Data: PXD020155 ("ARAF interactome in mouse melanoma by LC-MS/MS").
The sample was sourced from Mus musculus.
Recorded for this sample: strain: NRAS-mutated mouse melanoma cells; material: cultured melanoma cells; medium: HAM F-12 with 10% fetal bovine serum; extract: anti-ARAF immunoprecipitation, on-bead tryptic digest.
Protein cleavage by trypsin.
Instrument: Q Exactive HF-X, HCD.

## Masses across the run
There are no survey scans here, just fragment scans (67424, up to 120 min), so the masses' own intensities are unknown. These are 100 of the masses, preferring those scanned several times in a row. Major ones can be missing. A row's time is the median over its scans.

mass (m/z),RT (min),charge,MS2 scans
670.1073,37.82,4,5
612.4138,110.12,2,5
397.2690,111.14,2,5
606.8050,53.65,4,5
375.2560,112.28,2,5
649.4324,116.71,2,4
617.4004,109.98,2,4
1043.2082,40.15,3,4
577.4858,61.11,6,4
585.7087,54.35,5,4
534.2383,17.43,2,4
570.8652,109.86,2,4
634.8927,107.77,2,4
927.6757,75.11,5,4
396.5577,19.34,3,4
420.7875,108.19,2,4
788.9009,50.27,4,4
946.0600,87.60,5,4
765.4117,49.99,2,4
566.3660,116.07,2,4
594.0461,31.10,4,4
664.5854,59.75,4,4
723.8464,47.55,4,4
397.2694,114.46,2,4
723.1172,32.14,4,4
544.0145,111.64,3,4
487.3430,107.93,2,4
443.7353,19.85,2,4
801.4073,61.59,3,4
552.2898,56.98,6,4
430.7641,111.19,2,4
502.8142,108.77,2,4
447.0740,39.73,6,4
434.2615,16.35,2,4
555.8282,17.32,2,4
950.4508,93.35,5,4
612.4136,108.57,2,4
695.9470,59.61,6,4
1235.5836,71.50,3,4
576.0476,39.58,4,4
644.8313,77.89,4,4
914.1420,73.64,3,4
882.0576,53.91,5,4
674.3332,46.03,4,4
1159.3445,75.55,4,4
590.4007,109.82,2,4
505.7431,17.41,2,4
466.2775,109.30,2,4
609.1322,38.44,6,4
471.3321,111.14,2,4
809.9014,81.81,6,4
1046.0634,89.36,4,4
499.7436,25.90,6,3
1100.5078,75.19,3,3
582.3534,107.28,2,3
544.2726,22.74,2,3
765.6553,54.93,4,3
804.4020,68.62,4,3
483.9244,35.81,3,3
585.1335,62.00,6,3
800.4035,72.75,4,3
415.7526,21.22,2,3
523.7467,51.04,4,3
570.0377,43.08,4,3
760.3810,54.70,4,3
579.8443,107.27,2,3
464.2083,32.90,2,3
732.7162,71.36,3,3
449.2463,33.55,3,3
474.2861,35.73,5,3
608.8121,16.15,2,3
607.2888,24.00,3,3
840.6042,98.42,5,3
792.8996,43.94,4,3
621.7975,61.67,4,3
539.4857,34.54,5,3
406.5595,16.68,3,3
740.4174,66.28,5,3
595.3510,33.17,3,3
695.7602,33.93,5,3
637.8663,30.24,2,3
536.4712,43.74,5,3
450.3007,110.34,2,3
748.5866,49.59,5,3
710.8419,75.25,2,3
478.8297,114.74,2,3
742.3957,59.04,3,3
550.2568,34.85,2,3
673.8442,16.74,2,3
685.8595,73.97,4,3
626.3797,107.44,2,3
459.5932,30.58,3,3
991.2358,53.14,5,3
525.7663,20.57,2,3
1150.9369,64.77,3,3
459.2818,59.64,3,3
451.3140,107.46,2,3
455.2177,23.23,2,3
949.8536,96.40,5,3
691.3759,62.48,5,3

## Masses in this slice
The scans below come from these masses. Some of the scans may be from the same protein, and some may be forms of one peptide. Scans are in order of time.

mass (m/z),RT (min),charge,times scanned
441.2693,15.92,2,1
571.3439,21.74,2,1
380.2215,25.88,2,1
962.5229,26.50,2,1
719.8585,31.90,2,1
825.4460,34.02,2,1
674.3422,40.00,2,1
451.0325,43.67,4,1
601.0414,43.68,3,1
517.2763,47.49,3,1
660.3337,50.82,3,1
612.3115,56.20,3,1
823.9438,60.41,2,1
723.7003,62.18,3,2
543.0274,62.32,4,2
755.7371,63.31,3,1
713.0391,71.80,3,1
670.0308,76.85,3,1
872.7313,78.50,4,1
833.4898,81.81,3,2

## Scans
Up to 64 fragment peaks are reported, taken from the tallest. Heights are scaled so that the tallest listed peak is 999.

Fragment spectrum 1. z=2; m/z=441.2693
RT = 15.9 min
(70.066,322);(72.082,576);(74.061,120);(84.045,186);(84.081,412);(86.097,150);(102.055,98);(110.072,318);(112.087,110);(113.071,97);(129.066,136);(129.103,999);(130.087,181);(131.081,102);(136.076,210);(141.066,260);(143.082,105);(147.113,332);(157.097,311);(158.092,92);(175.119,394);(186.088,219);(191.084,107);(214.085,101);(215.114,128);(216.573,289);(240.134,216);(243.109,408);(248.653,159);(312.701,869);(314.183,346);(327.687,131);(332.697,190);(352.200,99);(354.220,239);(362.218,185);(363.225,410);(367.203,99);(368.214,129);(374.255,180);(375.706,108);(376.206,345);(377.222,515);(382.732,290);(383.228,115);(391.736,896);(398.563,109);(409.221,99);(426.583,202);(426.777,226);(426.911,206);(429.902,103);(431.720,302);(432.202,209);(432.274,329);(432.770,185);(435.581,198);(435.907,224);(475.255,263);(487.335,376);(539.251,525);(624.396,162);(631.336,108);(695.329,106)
Proposed sequence: VGTHIRAK (almost certain, 99%)
Source protein: Large ribosomal subunit protein eL36 (Rpl36, P47964)
Fragment matches: 72.082 Imm-V | 74.061 Imm-T | 84.081 Imm-K-NH3 | 86.097 Imm-L/I | 110.072 Imm-H | 112.087 Imm-R-NH3 | 129.103 a2 | 130.087 y1-NH3 | 147.113 y1 | 157.097 b2 | 240.134 b3-H2O | 312.701 y5^2 | 332.697 b6^2 | 352.200 internal THI | 354.220 y6-H2O^2 | 363.225 y6^2 | 368.214 b7^2 | 374.255 y3 | 382.732 y7-H2O^2 | 391.736 y7^2 | 409.221 internal GTHI | 487.335 y4 | 624.396 y5

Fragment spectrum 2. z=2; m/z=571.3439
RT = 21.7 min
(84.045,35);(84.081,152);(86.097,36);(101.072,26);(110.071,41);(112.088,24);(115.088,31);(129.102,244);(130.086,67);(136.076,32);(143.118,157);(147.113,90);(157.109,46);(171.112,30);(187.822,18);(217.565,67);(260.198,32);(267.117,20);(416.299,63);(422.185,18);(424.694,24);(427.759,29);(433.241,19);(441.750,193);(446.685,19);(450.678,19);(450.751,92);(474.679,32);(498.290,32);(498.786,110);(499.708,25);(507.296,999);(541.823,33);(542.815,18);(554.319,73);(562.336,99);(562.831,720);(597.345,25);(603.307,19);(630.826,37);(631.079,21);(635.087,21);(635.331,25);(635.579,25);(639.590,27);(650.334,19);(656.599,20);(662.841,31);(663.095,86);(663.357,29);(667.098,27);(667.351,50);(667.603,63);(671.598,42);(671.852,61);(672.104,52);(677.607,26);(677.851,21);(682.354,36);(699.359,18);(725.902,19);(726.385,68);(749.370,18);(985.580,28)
Proposed sequence: RGQAALERLK (almost certain, 98%)
Source protein: Large ribosomal subunit protein uL13 (Rpl13a, P19253)
Fragment matches: 84.045 Imm-E-H2O | 84.081 Imm-K-NH3 | 86.097 Imm-L/I | 101.072 Imm-Q | 112.088 Imm-R-NH3 | 129.102 y1-H2O | 130.086 y1-NH3 | 147.113 y1 | 260.198 y2 | 416.299 y3 | 433.241 b8-NH3^2 | 441.750 b8^2 | 498.290 b9^2 | 562.336 p-H2O^2 | 562.831 p-NH3^2 | 597.345 b6 | 726.385 b7 | 985.580 y9

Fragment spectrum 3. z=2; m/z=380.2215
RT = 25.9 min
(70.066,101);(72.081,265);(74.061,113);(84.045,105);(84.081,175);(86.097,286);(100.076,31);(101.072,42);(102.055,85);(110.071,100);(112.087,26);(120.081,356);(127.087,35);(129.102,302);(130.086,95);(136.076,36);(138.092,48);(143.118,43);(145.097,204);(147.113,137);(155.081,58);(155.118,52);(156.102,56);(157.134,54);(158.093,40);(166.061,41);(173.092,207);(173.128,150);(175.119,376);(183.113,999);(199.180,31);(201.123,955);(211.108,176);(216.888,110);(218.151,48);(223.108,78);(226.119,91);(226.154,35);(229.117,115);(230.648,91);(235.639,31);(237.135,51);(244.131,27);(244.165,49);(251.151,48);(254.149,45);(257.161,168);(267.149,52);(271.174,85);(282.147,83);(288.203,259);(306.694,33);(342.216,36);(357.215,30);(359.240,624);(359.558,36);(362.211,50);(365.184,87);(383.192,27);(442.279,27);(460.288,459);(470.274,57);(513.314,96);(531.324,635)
Proposed sequence: EVATAIR (highly likely, 85%) or something unlisted (less likely, 15%)
Source protein: Small ribosomal subunit protein uS5 (Rps2, P25444)
Fragment matches: 72.081 Imm-V | 74.061 Imm-T | 84.045 Imm-E-H2O | 86.097 Imm-L/I | 102.055 a1 | 112.087 Imm-R-NH3 | 145.097 internal AT-CO | 155.081 internal AT-H2O | 158.093 y1-NH3 | 173.092 internal AT | 175.119 y1 | 201.123 a2 | 211.108 b2-H2O | 226.119 internal ATA-H2O | 229.117 b2 | 230.648 y4^2 | 244.131 internal ATA | 257.161 y5-H2O^2 | 271.174 y2-NH3 | 282.147 b3-H2O | 288.203 y2 | 306.694 y6-H2O^2 | 342.216 y3-NH3 | 357.215 internal ATAI | 359.240 y3 | 383.192 b4-H2O | 442.279 y4-H2O | 460.288 y4 | 513.314 y5-H2O | 531.324 y5

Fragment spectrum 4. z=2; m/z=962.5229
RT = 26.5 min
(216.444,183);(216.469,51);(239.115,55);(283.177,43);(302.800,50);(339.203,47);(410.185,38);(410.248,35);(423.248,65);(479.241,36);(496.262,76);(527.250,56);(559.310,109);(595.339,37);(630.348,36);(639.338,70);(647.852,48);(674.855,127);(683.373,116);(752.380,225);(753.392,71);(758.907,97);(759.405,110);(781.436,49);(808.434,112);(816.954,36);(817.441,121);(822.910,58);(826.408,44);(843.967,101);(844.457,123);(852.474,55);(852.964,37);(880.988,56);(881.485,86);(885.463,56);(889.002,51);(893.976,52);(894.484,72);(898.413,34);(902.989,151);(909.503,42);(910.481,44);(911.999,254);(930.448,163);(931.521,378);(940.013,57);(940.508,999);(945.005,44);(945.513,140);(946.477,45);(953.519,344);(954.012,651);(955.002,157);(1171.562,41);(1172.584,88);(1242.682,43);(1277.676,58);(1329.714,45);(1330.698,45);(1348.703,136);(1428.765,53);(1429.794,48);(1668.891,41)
Proposed sequence: THTRVSVQRTQAPAVATT (almost certain, 99%)
Source protein: Small ribosomal subunit protein uS5 (Rps2, P25444)
Fragment matches: 239.115 b2 | 339.203 internal APAV | 479.241 b4-NH3 | 496.262 b4 | 559.310 y6 | 595.339 b5 | 630.348 y7 | 639.338 b11-NH3^2 | 647.852 b11^2 | 674.855 b12-NH3^2 | 683.373 b12^2 | 758.907 b14-NH3^2 | 759.405 b14-NH3^2 iso1 | 781.436 b7 | 808.434 b15-NH3^2 | 816.954 b15^2 | 843.967 b16-NH3^2 | 852.474 b16^2 | 893.976 b17-H2O^2 | 894.484 b17-NH3^2 | 902.989 b17^2 | 909.503 b8 | 911.999 y17^2 | 953.519 p-H2O^2 | 954.012 p-NH3^2 | 1242.682 y12 | 1277.676 b11-NH3 | 1329.714 y13 | 1348.703 b12-NH3 | 1428.765 y14 | 1668.891 y16-NH3

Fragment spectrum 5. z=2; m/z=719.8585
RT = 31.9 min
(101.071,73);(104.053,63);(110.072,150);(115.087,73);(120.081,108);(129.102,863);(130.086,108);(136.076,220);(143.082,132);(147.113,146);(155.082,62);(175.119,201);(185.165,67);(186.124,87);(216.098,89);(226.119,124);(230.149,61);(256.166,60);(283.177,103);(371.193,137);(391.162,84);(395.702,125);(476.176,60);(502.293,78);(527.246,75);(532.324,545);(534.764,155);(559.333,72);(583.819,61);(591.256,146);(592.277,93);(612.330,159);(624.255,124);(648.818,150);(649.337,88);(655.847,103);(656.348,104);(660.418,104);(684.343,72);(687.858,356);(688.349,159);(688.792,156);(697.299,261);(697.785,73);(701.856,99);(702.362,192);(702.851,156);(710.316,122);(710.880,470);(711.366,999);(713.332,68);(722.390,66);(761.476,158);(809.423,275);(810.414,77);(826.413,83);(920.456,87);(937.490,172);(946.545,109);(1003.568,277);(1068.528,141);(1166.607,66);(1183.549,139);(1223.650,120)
Proposed sequence: AALDMQSYRQQK (almost certain, 99%)
Source protein: Protein Smaug homolog 2 (Samd4b, Q80XS6)
Fragment matches: 101.071 Imm-Q | 104.053 Imm-M | 115.087 a2 | 129.102 y1-H2O | 130.086 y1-NH3 | 136.076 Imm-Y | 143.082 b2 | 147.113 y1 | 256.166 b3 | 371.193 b4 | 534.764 y8^2 | 559.333 y4 | 592.277 y9^2 | 648.818 y10^2 | 684.343 y11^2 | 722.390 y5 | 809.423 y6 | 920.456 y7-NH3 | 937.490 y7 | 1068.528 y8 | 1183.549 y9

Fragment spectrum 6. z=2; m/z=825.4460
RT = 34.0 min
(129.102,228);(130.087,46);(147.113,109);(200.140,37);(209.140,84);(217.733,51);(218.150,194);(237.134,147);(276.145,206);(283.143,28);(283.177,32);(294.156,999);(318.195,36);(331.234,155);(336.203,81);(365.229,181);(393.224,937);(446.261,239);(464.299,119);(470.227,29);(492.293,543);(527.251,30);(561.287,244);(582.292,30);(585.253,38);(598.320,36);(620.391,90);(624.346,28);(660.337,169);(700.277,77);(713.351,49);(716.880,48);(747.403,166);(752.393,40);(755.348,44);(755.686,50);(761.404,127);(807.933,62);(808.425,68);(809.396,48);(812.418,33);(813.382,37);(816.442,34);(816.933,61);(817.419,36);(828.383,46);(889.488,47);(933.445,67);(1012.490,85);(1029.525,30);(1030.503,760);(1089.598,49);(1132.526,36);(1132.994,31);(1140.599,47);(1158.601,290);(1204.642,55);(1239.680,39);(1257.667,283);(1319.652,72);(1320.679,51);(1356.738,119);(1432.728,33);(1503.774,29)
Proposed sequence: KGPEDTAQ[+0.9840]LAHAVLAK (highly likely, 95%)
Source protein: Syntaxin-binding protein 2 (Stxbp2, Q64324)
Fragment matches: 129.102 y1-H2O | 130.087 y1-NH3 | 147.113 y1 | 200.140 y2-H2O | 218.150 y2 | 283.177 b3 | 331.234 y3 | 527.251 b5 | 660.337 b13^2 | 716.880 b14^2 | 752.393 b15^2 | 761.404 y15^2 | 816.442 p-H2O^2 | 816.933 p-NH3^2 | 828.383 b8 | 1012.490 b10 | 1132.526 b11-NH3 | 1319.652 b13 | 1432.728 b14 | 1503.774 b15

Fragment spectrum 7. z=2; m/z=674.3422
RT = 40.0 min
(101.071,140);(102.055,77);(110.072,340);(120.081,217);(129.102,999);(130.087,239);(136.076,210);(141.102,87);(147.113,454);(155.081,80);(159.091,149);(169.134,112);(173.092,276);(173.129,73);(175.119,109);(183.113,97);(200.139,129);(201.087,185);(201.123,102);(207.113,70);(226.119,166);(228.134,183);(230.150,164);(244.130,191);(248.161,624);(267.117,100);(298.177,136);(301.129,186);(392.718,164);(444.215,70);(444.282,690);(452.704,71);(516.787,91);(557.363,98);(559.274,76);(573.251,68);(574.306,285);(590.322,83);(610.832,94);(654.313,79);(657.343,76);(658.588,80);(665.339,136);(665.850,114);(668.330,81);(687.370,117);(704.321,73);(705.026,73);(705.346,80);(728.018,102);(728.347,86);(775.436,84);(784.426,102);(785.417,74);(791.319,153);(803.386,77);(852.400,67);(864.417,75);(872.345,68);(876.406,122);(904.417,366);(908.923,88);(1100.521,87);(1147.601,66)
Proposed sequence: AEDKEW[+31.9898]IPVTK (highly likely, 90%)
Source protein: Small ribosomal subunit protein uS5 (Rps2, P25444)
Fragment matches: 102.055 Imm-E | 129.102 y1-H2O | 130.087 y1-NH3 | 147.113 y1 | 159.091 Imm-W | 173.092 a2 | 173.129 internal VT-CO | 183.113 internal VT-H2O | 201.087 b2 | 201.123 internal VT | 230.150 y2-H2O | 244.130 internal DK | 248.161 y2 | 298.177 internal PVT | 444.215 b4 | 444.282 y4 | 452.704 b7^2 | 516.787 y8^2 | 557.363 y5 | 573.251 b5 | 574.306 y9^2 | 665.339 p-H2O^2 | 775.436 y6 | 791.319 b6 | 876.406 a7 | 904.417 b7 | 1100.521 b9 | 1147.601 y9

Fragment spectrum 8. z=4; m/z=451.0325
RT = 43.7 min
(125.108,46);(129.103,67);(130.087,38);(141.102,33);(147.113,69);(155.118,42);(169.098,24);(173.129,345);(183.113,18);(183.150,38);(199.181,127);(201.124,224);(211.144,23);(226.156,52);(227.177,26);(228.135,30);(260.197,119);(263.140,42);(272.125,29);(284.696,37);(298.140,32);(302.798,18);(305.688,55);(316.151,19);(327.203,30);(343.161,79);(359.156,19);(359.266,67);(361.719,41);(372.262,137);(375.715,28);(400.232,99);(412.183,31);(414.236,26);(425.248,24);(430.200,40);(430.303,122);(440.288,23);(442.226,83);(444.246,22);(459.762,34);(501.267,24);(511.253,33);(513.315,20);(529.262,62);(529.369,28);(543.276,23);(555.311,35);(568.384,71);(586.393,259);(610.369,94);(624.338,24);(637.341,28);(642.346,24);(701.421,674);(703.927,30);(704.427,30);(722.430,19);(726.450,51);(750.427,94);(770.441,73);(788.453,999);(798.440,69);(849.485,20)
Proposed sequence: LIPAPRGTGIVSAPVPKK (highly likely, 90%)
Source protein: Small ribosomal subunit protein uS5 (Rps2, P25444)
Fragment matches: 129.103 y1-H2O | 130.087 y1-NH3 | 147.113 y1 | 199.181 a2 | 227.177 b2 | 284.696 y5^2 | 372.262 y3 | 568.384 y5 | 703.927 y14^2 | 704.427 y14^2 iso1 | 726.450 y7
Looks chimeric with: LSDGVAVLK (2+, m/z 451.27): 201.124 b2 | 260.197 y2 | 316.151 b3 | 359.266 y3 | 430.303 y4 | 529.369 y5 | 543.276 b6 | 586.393 y6 | 642.346 b7 | 701.421 y7 | 788.453 y8

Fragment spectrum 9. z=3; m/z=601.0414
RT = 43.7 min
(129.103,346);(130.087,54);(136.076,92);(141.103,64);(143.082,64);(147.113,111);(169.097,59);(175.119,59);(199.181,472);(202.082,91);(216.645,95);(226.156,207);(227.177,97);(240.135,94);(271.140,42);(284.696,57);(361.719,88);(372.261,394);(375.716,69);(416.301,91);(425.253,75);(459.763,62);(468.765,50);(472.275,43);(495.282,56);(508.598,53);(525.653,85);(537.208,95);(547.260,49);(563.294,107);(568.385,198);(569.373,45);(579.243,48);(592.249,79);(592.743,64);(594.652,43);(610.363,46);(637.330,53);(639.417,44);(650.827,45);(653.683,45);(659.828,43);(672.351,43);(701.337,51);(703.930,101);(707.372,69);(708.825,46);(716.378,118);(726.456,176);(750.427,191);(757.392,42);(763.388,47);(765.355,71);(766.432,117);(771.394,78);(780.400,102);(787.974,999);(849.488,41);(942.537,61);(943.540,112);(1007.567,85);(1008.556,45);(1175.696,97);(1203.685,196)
The same neutral mass as scan 8, at another charge and at about the same time. The peaks in common include scan 8's b2, y1, y3, y5, y5^2, y7 and y14^2.
Proposed sequence: LIPAPRGTGIVSAPVPKK (highly likely, 90%)
Source protein: Small ribosomal subunit protein uS5 (Rps2, P25444)
Fragment matches: 129.103 y1-H2O | 130.087 y1-NH3 | 147.113 y1 | 199.181 a2 | 227.177 b2 | 284.696 y5^2 | 372.261 y3 | 525.653 y16^3 | 568.385 y5 | 639.417 y6 | 703.930 y14^2 | 726.456 y7 | 787.974 y16^2

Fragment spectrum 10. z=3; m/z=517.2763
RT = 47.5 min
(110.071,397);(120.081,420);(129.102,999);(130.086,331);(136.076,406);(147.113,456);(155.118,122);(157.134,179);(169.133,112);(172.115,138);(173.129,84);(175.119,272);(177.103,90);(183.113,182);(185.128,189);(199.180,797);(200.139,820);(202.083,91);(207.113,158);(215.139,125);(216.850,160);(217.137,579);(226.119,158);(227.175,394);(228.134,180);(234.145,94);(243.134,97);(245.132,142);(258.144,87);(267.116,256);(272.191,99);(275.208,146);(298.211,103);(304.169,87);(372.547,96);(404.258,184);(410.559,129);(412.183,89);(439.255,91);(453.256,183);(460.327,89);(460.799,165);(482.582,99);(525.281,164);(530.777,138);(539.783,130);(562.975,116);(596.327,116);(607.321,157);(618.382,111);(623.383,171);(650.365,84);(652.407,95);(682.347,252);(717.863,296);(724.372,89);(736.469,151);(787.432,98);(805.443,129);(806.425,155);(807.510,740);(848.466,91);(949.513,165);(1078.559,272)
Proposed sequence: NLMIETTEETIKK (almost certain, 99%)
Source protein: RNA-binding protein 47 (Rbm47, Q91WT8)
Fragment matches: 129.102 y1-H2O | 130.086 y1-NH3 | 147.113 y1 | 200.139 a2 | 228.134 b2 | 275.208 y2 | 530.777 y9-H2O^2 | 539.783 y9^2 | 596.327 y10^2 | 618.382 y5 | 848.466 y7 | 949.513 y8 | 1078.559 y9

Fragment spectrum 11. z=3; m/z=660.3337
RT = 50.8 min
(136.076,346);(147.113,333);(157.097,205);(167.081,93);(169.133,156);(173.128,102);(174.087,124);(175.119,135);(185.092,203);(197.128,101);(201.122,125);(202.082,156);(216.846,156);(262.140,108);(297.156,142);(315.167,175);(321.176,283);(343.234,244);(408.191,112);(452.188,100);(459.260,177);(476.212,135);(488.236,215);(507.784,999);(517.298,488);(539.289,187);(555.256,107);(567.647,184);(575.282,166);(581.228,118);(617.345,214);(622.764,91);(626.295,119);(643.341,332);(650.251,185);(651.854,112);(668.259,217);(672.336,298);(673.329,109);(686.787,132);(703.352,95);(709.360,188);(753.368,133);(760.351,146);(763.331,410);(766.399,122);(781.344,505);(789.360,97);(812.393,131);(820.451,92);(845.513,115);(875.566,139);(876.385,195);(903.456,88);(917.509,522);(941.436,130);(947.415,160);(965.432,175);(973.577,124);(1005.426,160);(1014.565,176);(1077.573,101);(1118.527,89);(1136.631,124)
Proposed sequence: AGGHEESIPSPPGYSAVPVK (highly likely, 90%)
Source protein: Ribosomal RNA-processing protein 7 homolog A (Rrp7a, Q9D1C9)
Fragment matches: 136.076 Imm-Y | 147.113 y1 | 157.097 internal PS-CO | 167.081 internal PS-H2O | 169.133 internal VP-CO | 173.128 internal SI-CO | 185.092 internal PS | 197.128 internal VP | 201.122 internal SI | 343.234 y3 | 452.188 b5 | 459.260 y9^2 | 476.212 internal PGYSA | 507.784 y10^2 | 575.282 internal PGYSAV | 581.228 b6 | 650.251 b7-H2O | 668.259 b7 | 760.351 b16-H2O^2 | 763.331 b8-H2O | 781.344 b8 | 820.451 y8 | 917.509 y9 | 947.415 b10-H2O | 965.432 b10 | 1014.565 y10
Looks chimeric with: NSLESYAFNM[+15.9949]K (2+, m/z 660.30): 202.082 b2 | 315.167 b3 | 408.191 y3 | 555.256 y4 | 626.295 y5 | 789.360 y6 | 876.385 y7

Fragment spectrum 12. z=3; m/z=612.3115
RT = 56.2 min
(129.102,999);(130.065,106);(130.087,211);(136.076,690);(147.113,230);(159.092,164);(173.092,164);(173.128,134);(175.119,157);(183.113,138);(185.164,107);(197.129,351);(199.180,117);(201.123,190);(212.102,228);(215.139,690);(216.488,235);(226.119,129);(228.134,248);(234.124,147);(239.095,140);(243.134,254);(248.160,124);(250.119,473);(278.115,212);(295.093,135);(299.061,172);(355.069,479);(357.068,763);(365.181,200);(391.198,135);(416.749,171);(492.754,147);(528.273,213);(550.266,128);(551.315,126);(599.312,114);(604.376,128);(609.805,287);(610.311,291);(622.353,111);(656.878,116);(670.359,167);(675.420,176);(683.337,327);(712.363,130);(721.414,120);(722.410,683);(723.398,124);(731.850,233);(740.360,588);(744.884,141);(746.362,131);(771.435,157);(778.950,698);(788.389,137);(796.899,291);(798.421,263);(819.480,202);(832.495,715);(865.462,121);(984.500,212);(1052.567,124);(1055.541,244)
Proposed sequence: ELLNFYAWQHRETK (almost certain, 99%)
Source protein: Ribosomal RNA-processing protein 7 homolog A (Rrp7a, Q9D1C9)
Fragment matches: 129.102 y1-H2O | 130.087 y1-NH3 | 136.076 Imm-Y | 147.113 y1 | 159.092 Imm-W | 215.139 a2 | 243.134 b2 | 248.160 y2 | 391.198 y6-NH3^2 | 492.754 y7^2 | 528.273 y8^2 | 599.312 b5-H2O | 609.805 y9^2 | 610.311 y9^2 iso1 | 670.359 y5 | 683.337 y10^2 | 731.850 y11-NH3^2 | 740.360 y11^2 | 788.389 y12-NH3^2 | 796.899 y12^2 | 798.421 y6 | 984.500 y7 | 1055.541 y8

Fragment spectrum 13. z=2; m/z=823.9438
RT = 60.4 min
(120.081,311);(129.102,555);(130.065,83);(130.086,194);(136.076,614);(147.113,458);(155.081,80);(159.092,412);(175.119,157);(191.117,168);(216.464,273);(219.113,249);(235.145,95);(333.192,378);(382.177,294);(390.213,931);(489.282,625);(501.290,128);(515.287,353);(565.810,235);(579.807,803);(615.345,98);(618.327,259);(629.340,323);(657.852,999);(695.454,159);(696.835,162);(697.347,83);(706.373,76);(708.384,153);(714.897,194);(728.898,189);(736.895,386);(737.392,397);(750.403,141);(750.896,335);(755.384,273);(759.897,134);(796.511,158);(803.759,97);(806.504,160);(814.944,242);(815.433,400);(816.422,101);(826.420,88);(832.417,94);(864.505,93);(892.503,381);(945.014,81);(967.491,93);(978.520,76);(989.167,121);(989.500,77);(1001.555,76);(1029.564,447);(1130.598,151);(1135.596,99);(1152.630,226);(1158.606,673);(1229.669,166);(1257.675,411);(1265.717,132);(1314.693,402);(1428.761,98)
Proposed sequence: FAYLGRLAHEVGWK (almost certain, 99%)
Source protein: Large ribosomal subunit protein uL13 (Rpl13a, P19253)
Fragment matches: 120.081 Imm-F | 129.102 y1-H2O | 130.086 y1-NH3 | 136.076 Imm-Y | 147.113 y1 | 159.092 Imm-W | 191.117 a2 | 219.113 b2 | 333.192 y2 | 382.177 b3 | 390.213 y3 | 489.282 y4 | 515.287 b9^2 | 579.807 b10^2 | 618.327 y5 | 629.340 b11^2 | 657.852 b12^2 | 706.373 y12-NH3^2 | 708.384 b6 | 714.897 y12^2 | 750.403 y13^2 | 750.896 b13^2 | 755.384 y6 | 814.944 p-H2O^2 | 815.433 p-NH3^2 | 826.420 y7 | 864.505 a8 | 892.503 b8 | 1029.564 b9 | 1135.596 y10-NH3 | 1152.630 y10 | 1158.606 b10 | 1257.675 b11 | 1265.717 y11 | 1314.693 b12

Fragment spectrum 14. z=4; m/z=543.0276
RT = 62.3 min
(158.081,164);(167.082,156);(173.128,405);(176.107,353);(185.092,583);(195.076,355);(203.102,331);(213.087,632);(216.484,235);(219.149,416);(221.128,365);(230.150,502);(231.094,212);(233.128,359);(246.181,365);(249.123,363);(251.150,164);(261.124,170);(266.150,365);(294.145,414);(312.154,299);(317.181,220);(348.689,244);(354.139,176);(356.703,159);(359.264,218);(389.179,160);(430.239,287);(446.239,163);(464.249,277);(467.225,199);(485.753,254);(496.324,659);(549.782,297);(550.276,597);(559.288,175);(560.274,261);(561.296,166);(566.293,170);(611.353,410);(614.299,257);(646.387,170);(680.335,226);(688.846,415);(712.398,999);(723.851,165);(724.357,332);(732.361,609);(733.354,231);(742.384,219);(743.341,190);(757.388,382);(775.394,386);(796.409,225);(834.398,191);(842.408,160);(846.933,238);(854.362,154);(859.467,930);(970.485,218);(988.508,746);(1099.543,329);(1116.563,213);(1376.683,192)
Proposed sequence: ETVFTKSPYQEFTDHLVK (almost certain, 99%)
Source protein: Small ribosomal subunit protein uS5 (Rps2, P25444)
Fragment matches: 167.082 internal SP-H2O | 185.092 internal SP | 203.102 a2 | 213.087 b2-H2O | 221.128 internal FT-CO | 230.150 internal TK | 233.128 internal PY-CO | 246.181 y2 | 249.123 internal FT | 251.150 internal HL | 261.124 internal PY | 312.154 b3-H2O | 317.181 internal TKS | 354.139 internal TDH | 356.703 y6^2 | 359.264 y3 | 389.179 internal PYQ | 430.239 y7^2 | 464.249 internal FTKS | 467.225 internal TDHL | 485.753 y8-H2O^2 | 496.324 y4 | 549.782 y9-H2O^2 | 550.276 y9-NH3^2 | 560.274 b5-H2O | 611.353 y5 | 680.335 y11-NH3^2 | 688.846 y11^2 | 712.398 y6 | 723.851 y12-NH3^2 | 732.361 y12^2 | 775.394 b7-H2O | 796.409 y13^2 | 846.933 y14^2 | 859.467 y7 | 988.508 y8 | 1099.543 y9-NH3 | 1116.563 y9 | 1376.683 y11

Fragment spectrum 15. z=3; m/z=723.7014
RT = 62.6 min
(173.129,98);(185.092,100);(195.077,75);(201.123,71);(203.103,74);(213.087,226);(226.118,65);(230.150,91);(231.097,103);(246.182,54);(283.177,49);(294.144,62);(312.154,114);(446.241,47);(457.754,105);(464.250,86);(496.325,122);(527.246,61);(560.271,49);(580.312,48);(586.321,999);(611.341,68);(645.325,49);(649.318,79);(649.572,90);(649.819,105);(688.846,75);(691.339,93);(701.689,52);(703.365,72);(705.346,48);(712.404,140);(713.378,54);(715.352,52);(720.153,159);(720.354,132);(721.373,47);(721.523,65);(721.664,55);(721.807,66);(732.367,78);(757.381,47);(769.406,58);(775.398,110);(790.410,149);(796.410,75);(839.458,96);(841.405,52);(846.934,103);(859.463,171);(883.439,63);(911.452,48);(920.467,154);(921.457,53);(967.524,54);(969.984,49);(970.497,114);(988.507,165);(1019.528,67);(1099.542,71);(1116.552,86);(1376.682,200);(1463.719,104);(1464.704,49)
Same neutral mass as scan 14, in a different charge state and at about the same time. Recurring here: scan 14's y7, y8, y9, y11, y11^2, y12^2, y13^2 and y14^2.
Proposed sequence: ETVFTKSPYQEFTDHLVK (almost certain, 99%)
Source protein: Small ribosomal subunit protein uS5 (Rps2, P25444)
Fragment matches: 173.129 internal TV-CO | 185.092 internal SP | 201.123 internal TV | 203.103 a2 | 213.087 b2-H2O | 230.150 internal TK | 231.097 b2 | 246.182 y2 | 312.154 b3-H2O | 464.250 internal FTKS | 496.325 y4 | 560.271 b5-H2O | 611.341 y5 | 688.846 y11^2 | 712.404 y6 | 720.354 b12-H2O^2 | 732.367 y12^2 | 775.398 b7-H2O | 796.410 y13^2 | 846.934 y14^2 | 859.463 y7 | 911.452 y15-H2O^2 | 920.467 y15^2 | 969.984 y16^2 | 970.497 y8-H2O | 988.507 y8 | 1099.542 y9-NH3 | 1116.552 y9 | 1376.682 y11 | 1463.719 y12

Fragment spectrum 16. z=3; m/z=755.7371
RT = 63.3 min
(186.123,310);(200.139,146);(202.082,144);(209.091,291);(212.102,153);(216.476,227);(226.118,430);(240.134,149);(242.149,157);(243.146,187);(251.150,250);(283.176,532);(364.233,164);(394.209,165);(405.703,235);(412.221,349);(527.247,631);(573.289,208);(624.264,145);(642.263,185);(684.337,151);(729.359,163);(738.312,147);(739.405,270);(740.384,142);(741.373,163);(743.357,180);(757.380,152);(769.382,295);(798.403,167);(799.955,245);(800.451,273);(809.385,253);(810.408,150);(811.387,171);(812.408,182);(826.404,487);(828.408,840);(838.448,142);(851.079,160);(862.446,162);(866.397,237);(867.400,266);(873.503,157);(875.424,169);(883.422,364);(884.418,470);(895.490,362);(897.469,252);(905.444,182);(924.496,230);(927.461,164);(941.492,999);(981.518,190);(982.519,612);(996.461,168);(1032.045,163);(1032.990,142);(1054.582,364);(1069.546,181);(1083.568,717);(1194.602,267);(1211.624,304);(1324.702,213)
Proposed sequence: KESDLPSAILQTSGVSEFTKK (highly likely, 90%)
Source protein: Cell division cycle 5-like protein (Cdc5l, Q6A068)
Fragment matches: 240.134 b2-H2O | 405.703 b8-H2O^2 | 573.289 b5 | 739.405 y6 | 757.380 b7 | 810.408 b8-H2O | 811.387 b8-NH3 | 828.408 b8 | 838.448 y16-NH3^2 | 895.490 y8 | 941.492 b9 | 982.519 y9 | 1054.582 b10 | 1083.568 y10 | 1194.602 y11-NH3 | 1211.624 y11 | 1324.702 y12

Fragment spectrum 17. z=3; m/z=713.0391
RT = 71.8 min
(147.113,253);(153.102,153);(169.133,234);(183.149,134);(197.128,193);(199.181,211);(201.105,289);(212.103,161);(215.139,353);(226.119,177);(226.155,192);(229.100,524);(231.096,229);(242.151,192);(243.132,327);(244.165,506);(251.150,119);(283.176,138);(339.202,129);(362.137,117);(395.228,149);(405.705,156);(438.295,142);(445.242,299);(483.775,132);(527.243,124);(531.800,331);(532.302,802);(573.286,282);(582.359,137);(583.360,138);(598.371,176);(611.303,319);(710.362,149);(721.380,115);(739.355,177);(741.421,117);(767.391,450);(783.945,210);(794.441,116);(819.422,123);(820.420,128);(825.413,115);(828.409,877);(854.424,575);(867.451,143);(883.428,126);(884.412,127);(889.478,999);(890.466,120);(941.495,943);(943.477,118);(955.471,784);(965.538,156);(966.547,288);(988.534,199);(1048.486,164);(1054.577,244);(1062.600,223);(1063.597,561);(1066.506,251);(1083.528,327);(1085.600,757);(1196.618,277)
Relative to scan 16, the neutral mass is about 128.09 Da lighter. Recurring here: scan 16's b5, b8, b9 and b10. Shifted by that mass: scan 16's y6 to 611.303 (y5 here), y8 to 767.391 (y7 here), y9 to 854.424 (y8 here), y10 to 955.471 (y9 here), y11 to 1083.528 (y10 here).
Proposed sequence: KESDLPSAILQTSGVSEFTK (almost certain, 99%)
Source protein: Cell division cycle 5-like protein (Cdc5l, Q6A068)
Fragment matches: 147.113 y1 | 395.228 y3 | 405.705 b8-H2O^2 | 573.286 b5 | 611.303 y5 | 739.355 b7-H2O | 767.391 y7 | 828.409 b8 | 854.424 y8 | 941.495 b9 | 955.471 y9 | 1054.577 b10 | 1066.506 y10-NH3 | 1083.528 y10 | 1196.618 y11

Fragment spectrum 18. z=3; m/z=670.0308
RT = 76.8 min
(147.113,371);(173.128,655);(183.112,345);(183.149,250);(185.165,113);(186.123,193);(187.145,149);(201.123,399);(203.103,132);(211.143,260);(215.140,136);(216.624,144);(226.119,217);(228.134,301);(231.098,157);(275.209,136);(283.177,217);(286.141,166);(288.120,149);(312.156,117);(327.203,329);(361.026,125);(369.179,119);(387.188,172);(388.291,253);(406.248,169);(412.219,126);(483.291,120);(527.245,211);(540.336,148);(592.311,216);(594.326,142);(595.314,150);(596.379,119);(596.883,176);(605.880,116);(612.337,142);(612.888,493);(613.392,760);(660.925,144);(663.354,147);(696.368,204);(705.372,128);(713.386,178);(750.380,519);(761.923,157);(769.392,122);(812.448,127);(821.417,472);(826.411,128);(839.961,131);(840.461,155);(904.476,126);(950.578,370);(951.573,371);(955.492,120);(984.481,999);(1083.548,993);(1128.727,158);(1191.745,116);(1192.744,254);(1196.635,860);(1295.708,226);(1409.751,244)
Proposed sequence: VTEGVLNVIVYASAADKMK (almost certain, 99%)
Source protein: RNA-binding protein 47 (Rbm47, Q91WT8)
Fragment matches: 147.113 y1 | 173.128 a2 | 183.112 b2-H2O | 201.123 b2 | 203.103 internal TE-CO | 228.134 internal LN | 231.098 internal TE | 286.141 internal EGV | 288.120 internal TEG | 312.156 b3-H2O | 327.203 internal VLN | 369.179 b4-H2O | 387.188 b4 | 406.248 y3 | 592.311 y5 | 663.354 y6 | 705.372 y13^2 | 713.386 b7 | 750.380 y7 | 761.923 y14^2 | 812.448 b8 | 821.417 y8 | 839.961 y16^2 | 840.461 y16^2 iso1 | 904.476 y17^2 | 984.481 y9 | 1083.548 y10 | 1196.635 y11 | 1295.708 y12 | 1409.751 y13

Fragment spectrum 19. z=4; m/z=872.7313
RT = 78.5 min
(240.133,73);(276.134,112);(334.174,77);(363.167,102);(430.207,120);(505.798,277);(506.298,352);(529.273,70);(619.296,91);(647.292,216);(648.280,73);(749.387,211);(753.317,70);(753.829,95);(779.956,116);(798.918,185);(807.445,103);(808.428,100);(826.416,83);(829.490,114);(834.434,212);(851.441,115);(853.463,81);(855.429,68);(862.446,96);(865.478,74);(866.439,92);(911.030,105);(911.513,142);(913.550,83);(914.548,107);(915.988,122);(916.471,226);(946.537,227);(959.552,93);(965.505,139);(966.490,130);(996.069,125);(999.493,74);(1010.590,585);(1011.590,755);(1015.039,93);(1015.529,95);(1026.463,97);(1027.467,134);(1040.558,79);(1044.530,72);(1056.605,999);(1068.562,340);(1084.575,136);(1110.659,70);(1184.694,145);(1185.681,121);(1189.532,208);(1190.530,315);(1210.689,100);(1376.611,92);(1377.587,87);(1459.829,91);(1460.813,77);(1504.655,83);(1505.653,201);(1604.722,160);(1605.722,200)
Proposed sequence: SQFFHPKPVPGFQVAYVVFQKPSGVSAALNLK (highly likely, 90%)
Source protein: Ribosomal RNA-processing protein 7 homolog A (Rrp7a, Q9D1C9)
Fragment matches: 334.174 internal VAY | 363.167 b3 | 430.207 internal PGFQ | 529.273 internal PGFQV | 619.296 a5 | 647.292 b5 | 749.387 b13^2 | 779.956 y15^2 | 798.918 b14^2 | 807.445 y23^3 | 829.490 y16^2 | 834.434 b15^2 | 855.429 b7-NH3 | 911.030 y17^2 | 946.537 y18^2 | 959.552 y10 | 965.505 b17^2 | 996.069 y19^2 | 1015.039 b18^2 | 1056.605 y11 | 1068.562 b9 | 1184.694 y12 | 1210.689 y23^2 | 1459.829 y14
Looks chimeric with: NLGYRDSGYYWEVPPSEVQLLK (3+, m/z 871.77): 1010.590 y9 | 1026.463 b9 | 1189.532 b10 | 1504.655 b12

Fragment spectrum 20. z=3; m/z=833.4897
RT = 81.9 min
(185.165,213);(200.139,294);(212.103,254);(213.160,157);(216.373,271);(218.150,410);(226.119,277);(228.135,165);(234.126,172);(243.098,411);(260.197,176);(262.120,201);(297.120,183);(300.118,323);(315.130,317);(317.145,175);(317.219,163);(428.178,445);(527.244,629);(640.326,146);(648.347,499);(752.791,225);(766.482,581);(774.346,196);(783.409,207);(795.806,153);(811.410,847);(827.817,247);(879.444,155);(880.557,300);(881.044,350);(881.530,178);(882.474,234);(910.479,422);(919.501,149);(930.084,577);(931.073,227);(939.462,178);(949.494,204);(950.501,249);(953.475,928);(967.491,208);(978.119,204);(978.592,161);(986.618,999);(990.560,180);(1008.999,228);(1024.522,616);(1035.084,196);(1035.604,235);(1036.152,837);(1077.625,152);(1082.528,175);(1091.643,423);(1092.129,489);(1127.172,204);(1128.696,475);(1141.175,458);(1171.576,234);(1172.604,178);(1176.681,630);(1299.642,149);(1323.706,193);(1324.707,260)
Proposed sequence: [+42.0106]-AEGQVLVLDGRGHLLGRLAAIVAK (highly likely, 90%)
Source protein: Large ribosomal subunit protein uL13 (Rpl13a, P19253)
Fragment matches: 185.165 internal VL-CO | 200.139 y2-H2O | 213.160 internal VL | 218.150 y2 | 228.135 internal QV | 243.098 b2 | 297.120 internal EGQ-H2O | 300.118 b3 | 315.130 internal EGQ | 317.219 y3 | 428.178 b4 | 527.244 b5 | 640.326 b6 | 752.791 y22^3 | 766.482 y15^2 | 795.806 y23^3 | 827.817 p-NH3^3 | 930.084 y18^2 | 949.494 b9-H2O | 950.501 b9-NH3 | 967.491 b9 | 986.618 y19^2 | 990.560 b19-H2O^2 | 1024.522 b10 | 1035.084 b20^2 | 1036.152 y20^2 | 1091.643 b21^2 | 1128.696 y22^2 | 1141.175 b22^2 | 1176.681 b23^2

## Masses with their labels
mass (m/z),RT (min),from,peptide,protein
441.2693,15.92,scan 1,VGTHIRAK,Rpl36
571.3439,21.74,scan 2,RGQAALERLK,Rpl13a
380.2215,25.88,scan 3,EVATAIR,Rps2
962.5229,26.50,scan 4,THTRVSVQRTQAPAVATT,Rps2
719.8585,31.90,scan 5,AALDMQSYRQQK,Samd4b
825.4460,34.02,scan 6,KGPEDTAQ[+0.9840]LAHAVLAK,Stxbp2
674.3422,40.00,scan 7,AEDKEW[+31.9898]IPVTK,Rps2
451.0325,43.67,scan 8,LIPAPRGTGIVSAPVPKK,Rps2
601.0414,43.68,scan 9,LIPAPRGTGIVSAPVPKK,Rps2
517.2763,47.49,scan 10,NLMIETTEETIKK,Rbm47
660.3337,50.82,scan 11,AGGHEESIPSPPGYSAVPVK,Rrp7a
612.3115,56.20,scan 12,ELLNFYAWQHRETK,Rrp7a
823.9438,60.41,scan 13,FAYLGRLAHEVGWK,Rpl13a
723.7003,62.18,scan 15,ETVFTKSPYQEFTDHLVK,Rps2
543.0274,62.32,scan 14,ETVFTKSPYQEFTDHLVK,Rps2
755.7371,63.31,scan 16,KESDLPSAILQTSGVSEFTKK,Cdc5l
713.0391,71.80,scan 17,KESDLPSAILQTSGVSEFTK,Cdc5l
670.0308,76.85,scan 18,VTEGVLNVIVYASAADKMK,Rbm47
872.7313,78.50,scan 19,SQFFHPKPVPGFQVAYVVFQKPSGVSAALNLK,Rrp7a
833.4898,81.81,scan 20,[+42.0106]-AEGQVLVLDGRGHLLGRLAAIVAK,Rpl13a

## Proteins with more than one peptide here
- Scans 2, 13 and 20: 3 peptides of Large ribosomal subunit protein uL13 (Rpl13a, P19253). These scans cover residues 2-25, 94-103 and 135-148 of its 203 residues.
- Scans 3, 4, 7, 8, 9, 14 and 15: 5 peptides of Small ribosomal subunit protein uS5 (Rps2, P25444). These scans cover residues 55-65, 146-152, 195-212 and 258-293 of its 293 residues.
- Scans 10 and 18: 2 peptides of RNA-binding protein 47 (Rbm47, Q91WT8). These scans cover residues 174-192 and 252-264 of its 590 residues.
- Scans 11, 12 and 19: 3 peptides of Ribosomal RNA-processing protein 7 homolog A (Rrp7a, Q9D1C9). These scans cover residues 10-29, 105-136 and 237-250 of its 280 residues.
- Scans 16 and 17: 2 peptides of Cell division cycle 5-like protein (Cdc5l, Q6A068). These scans cover residues 271-291 of its 802 residues.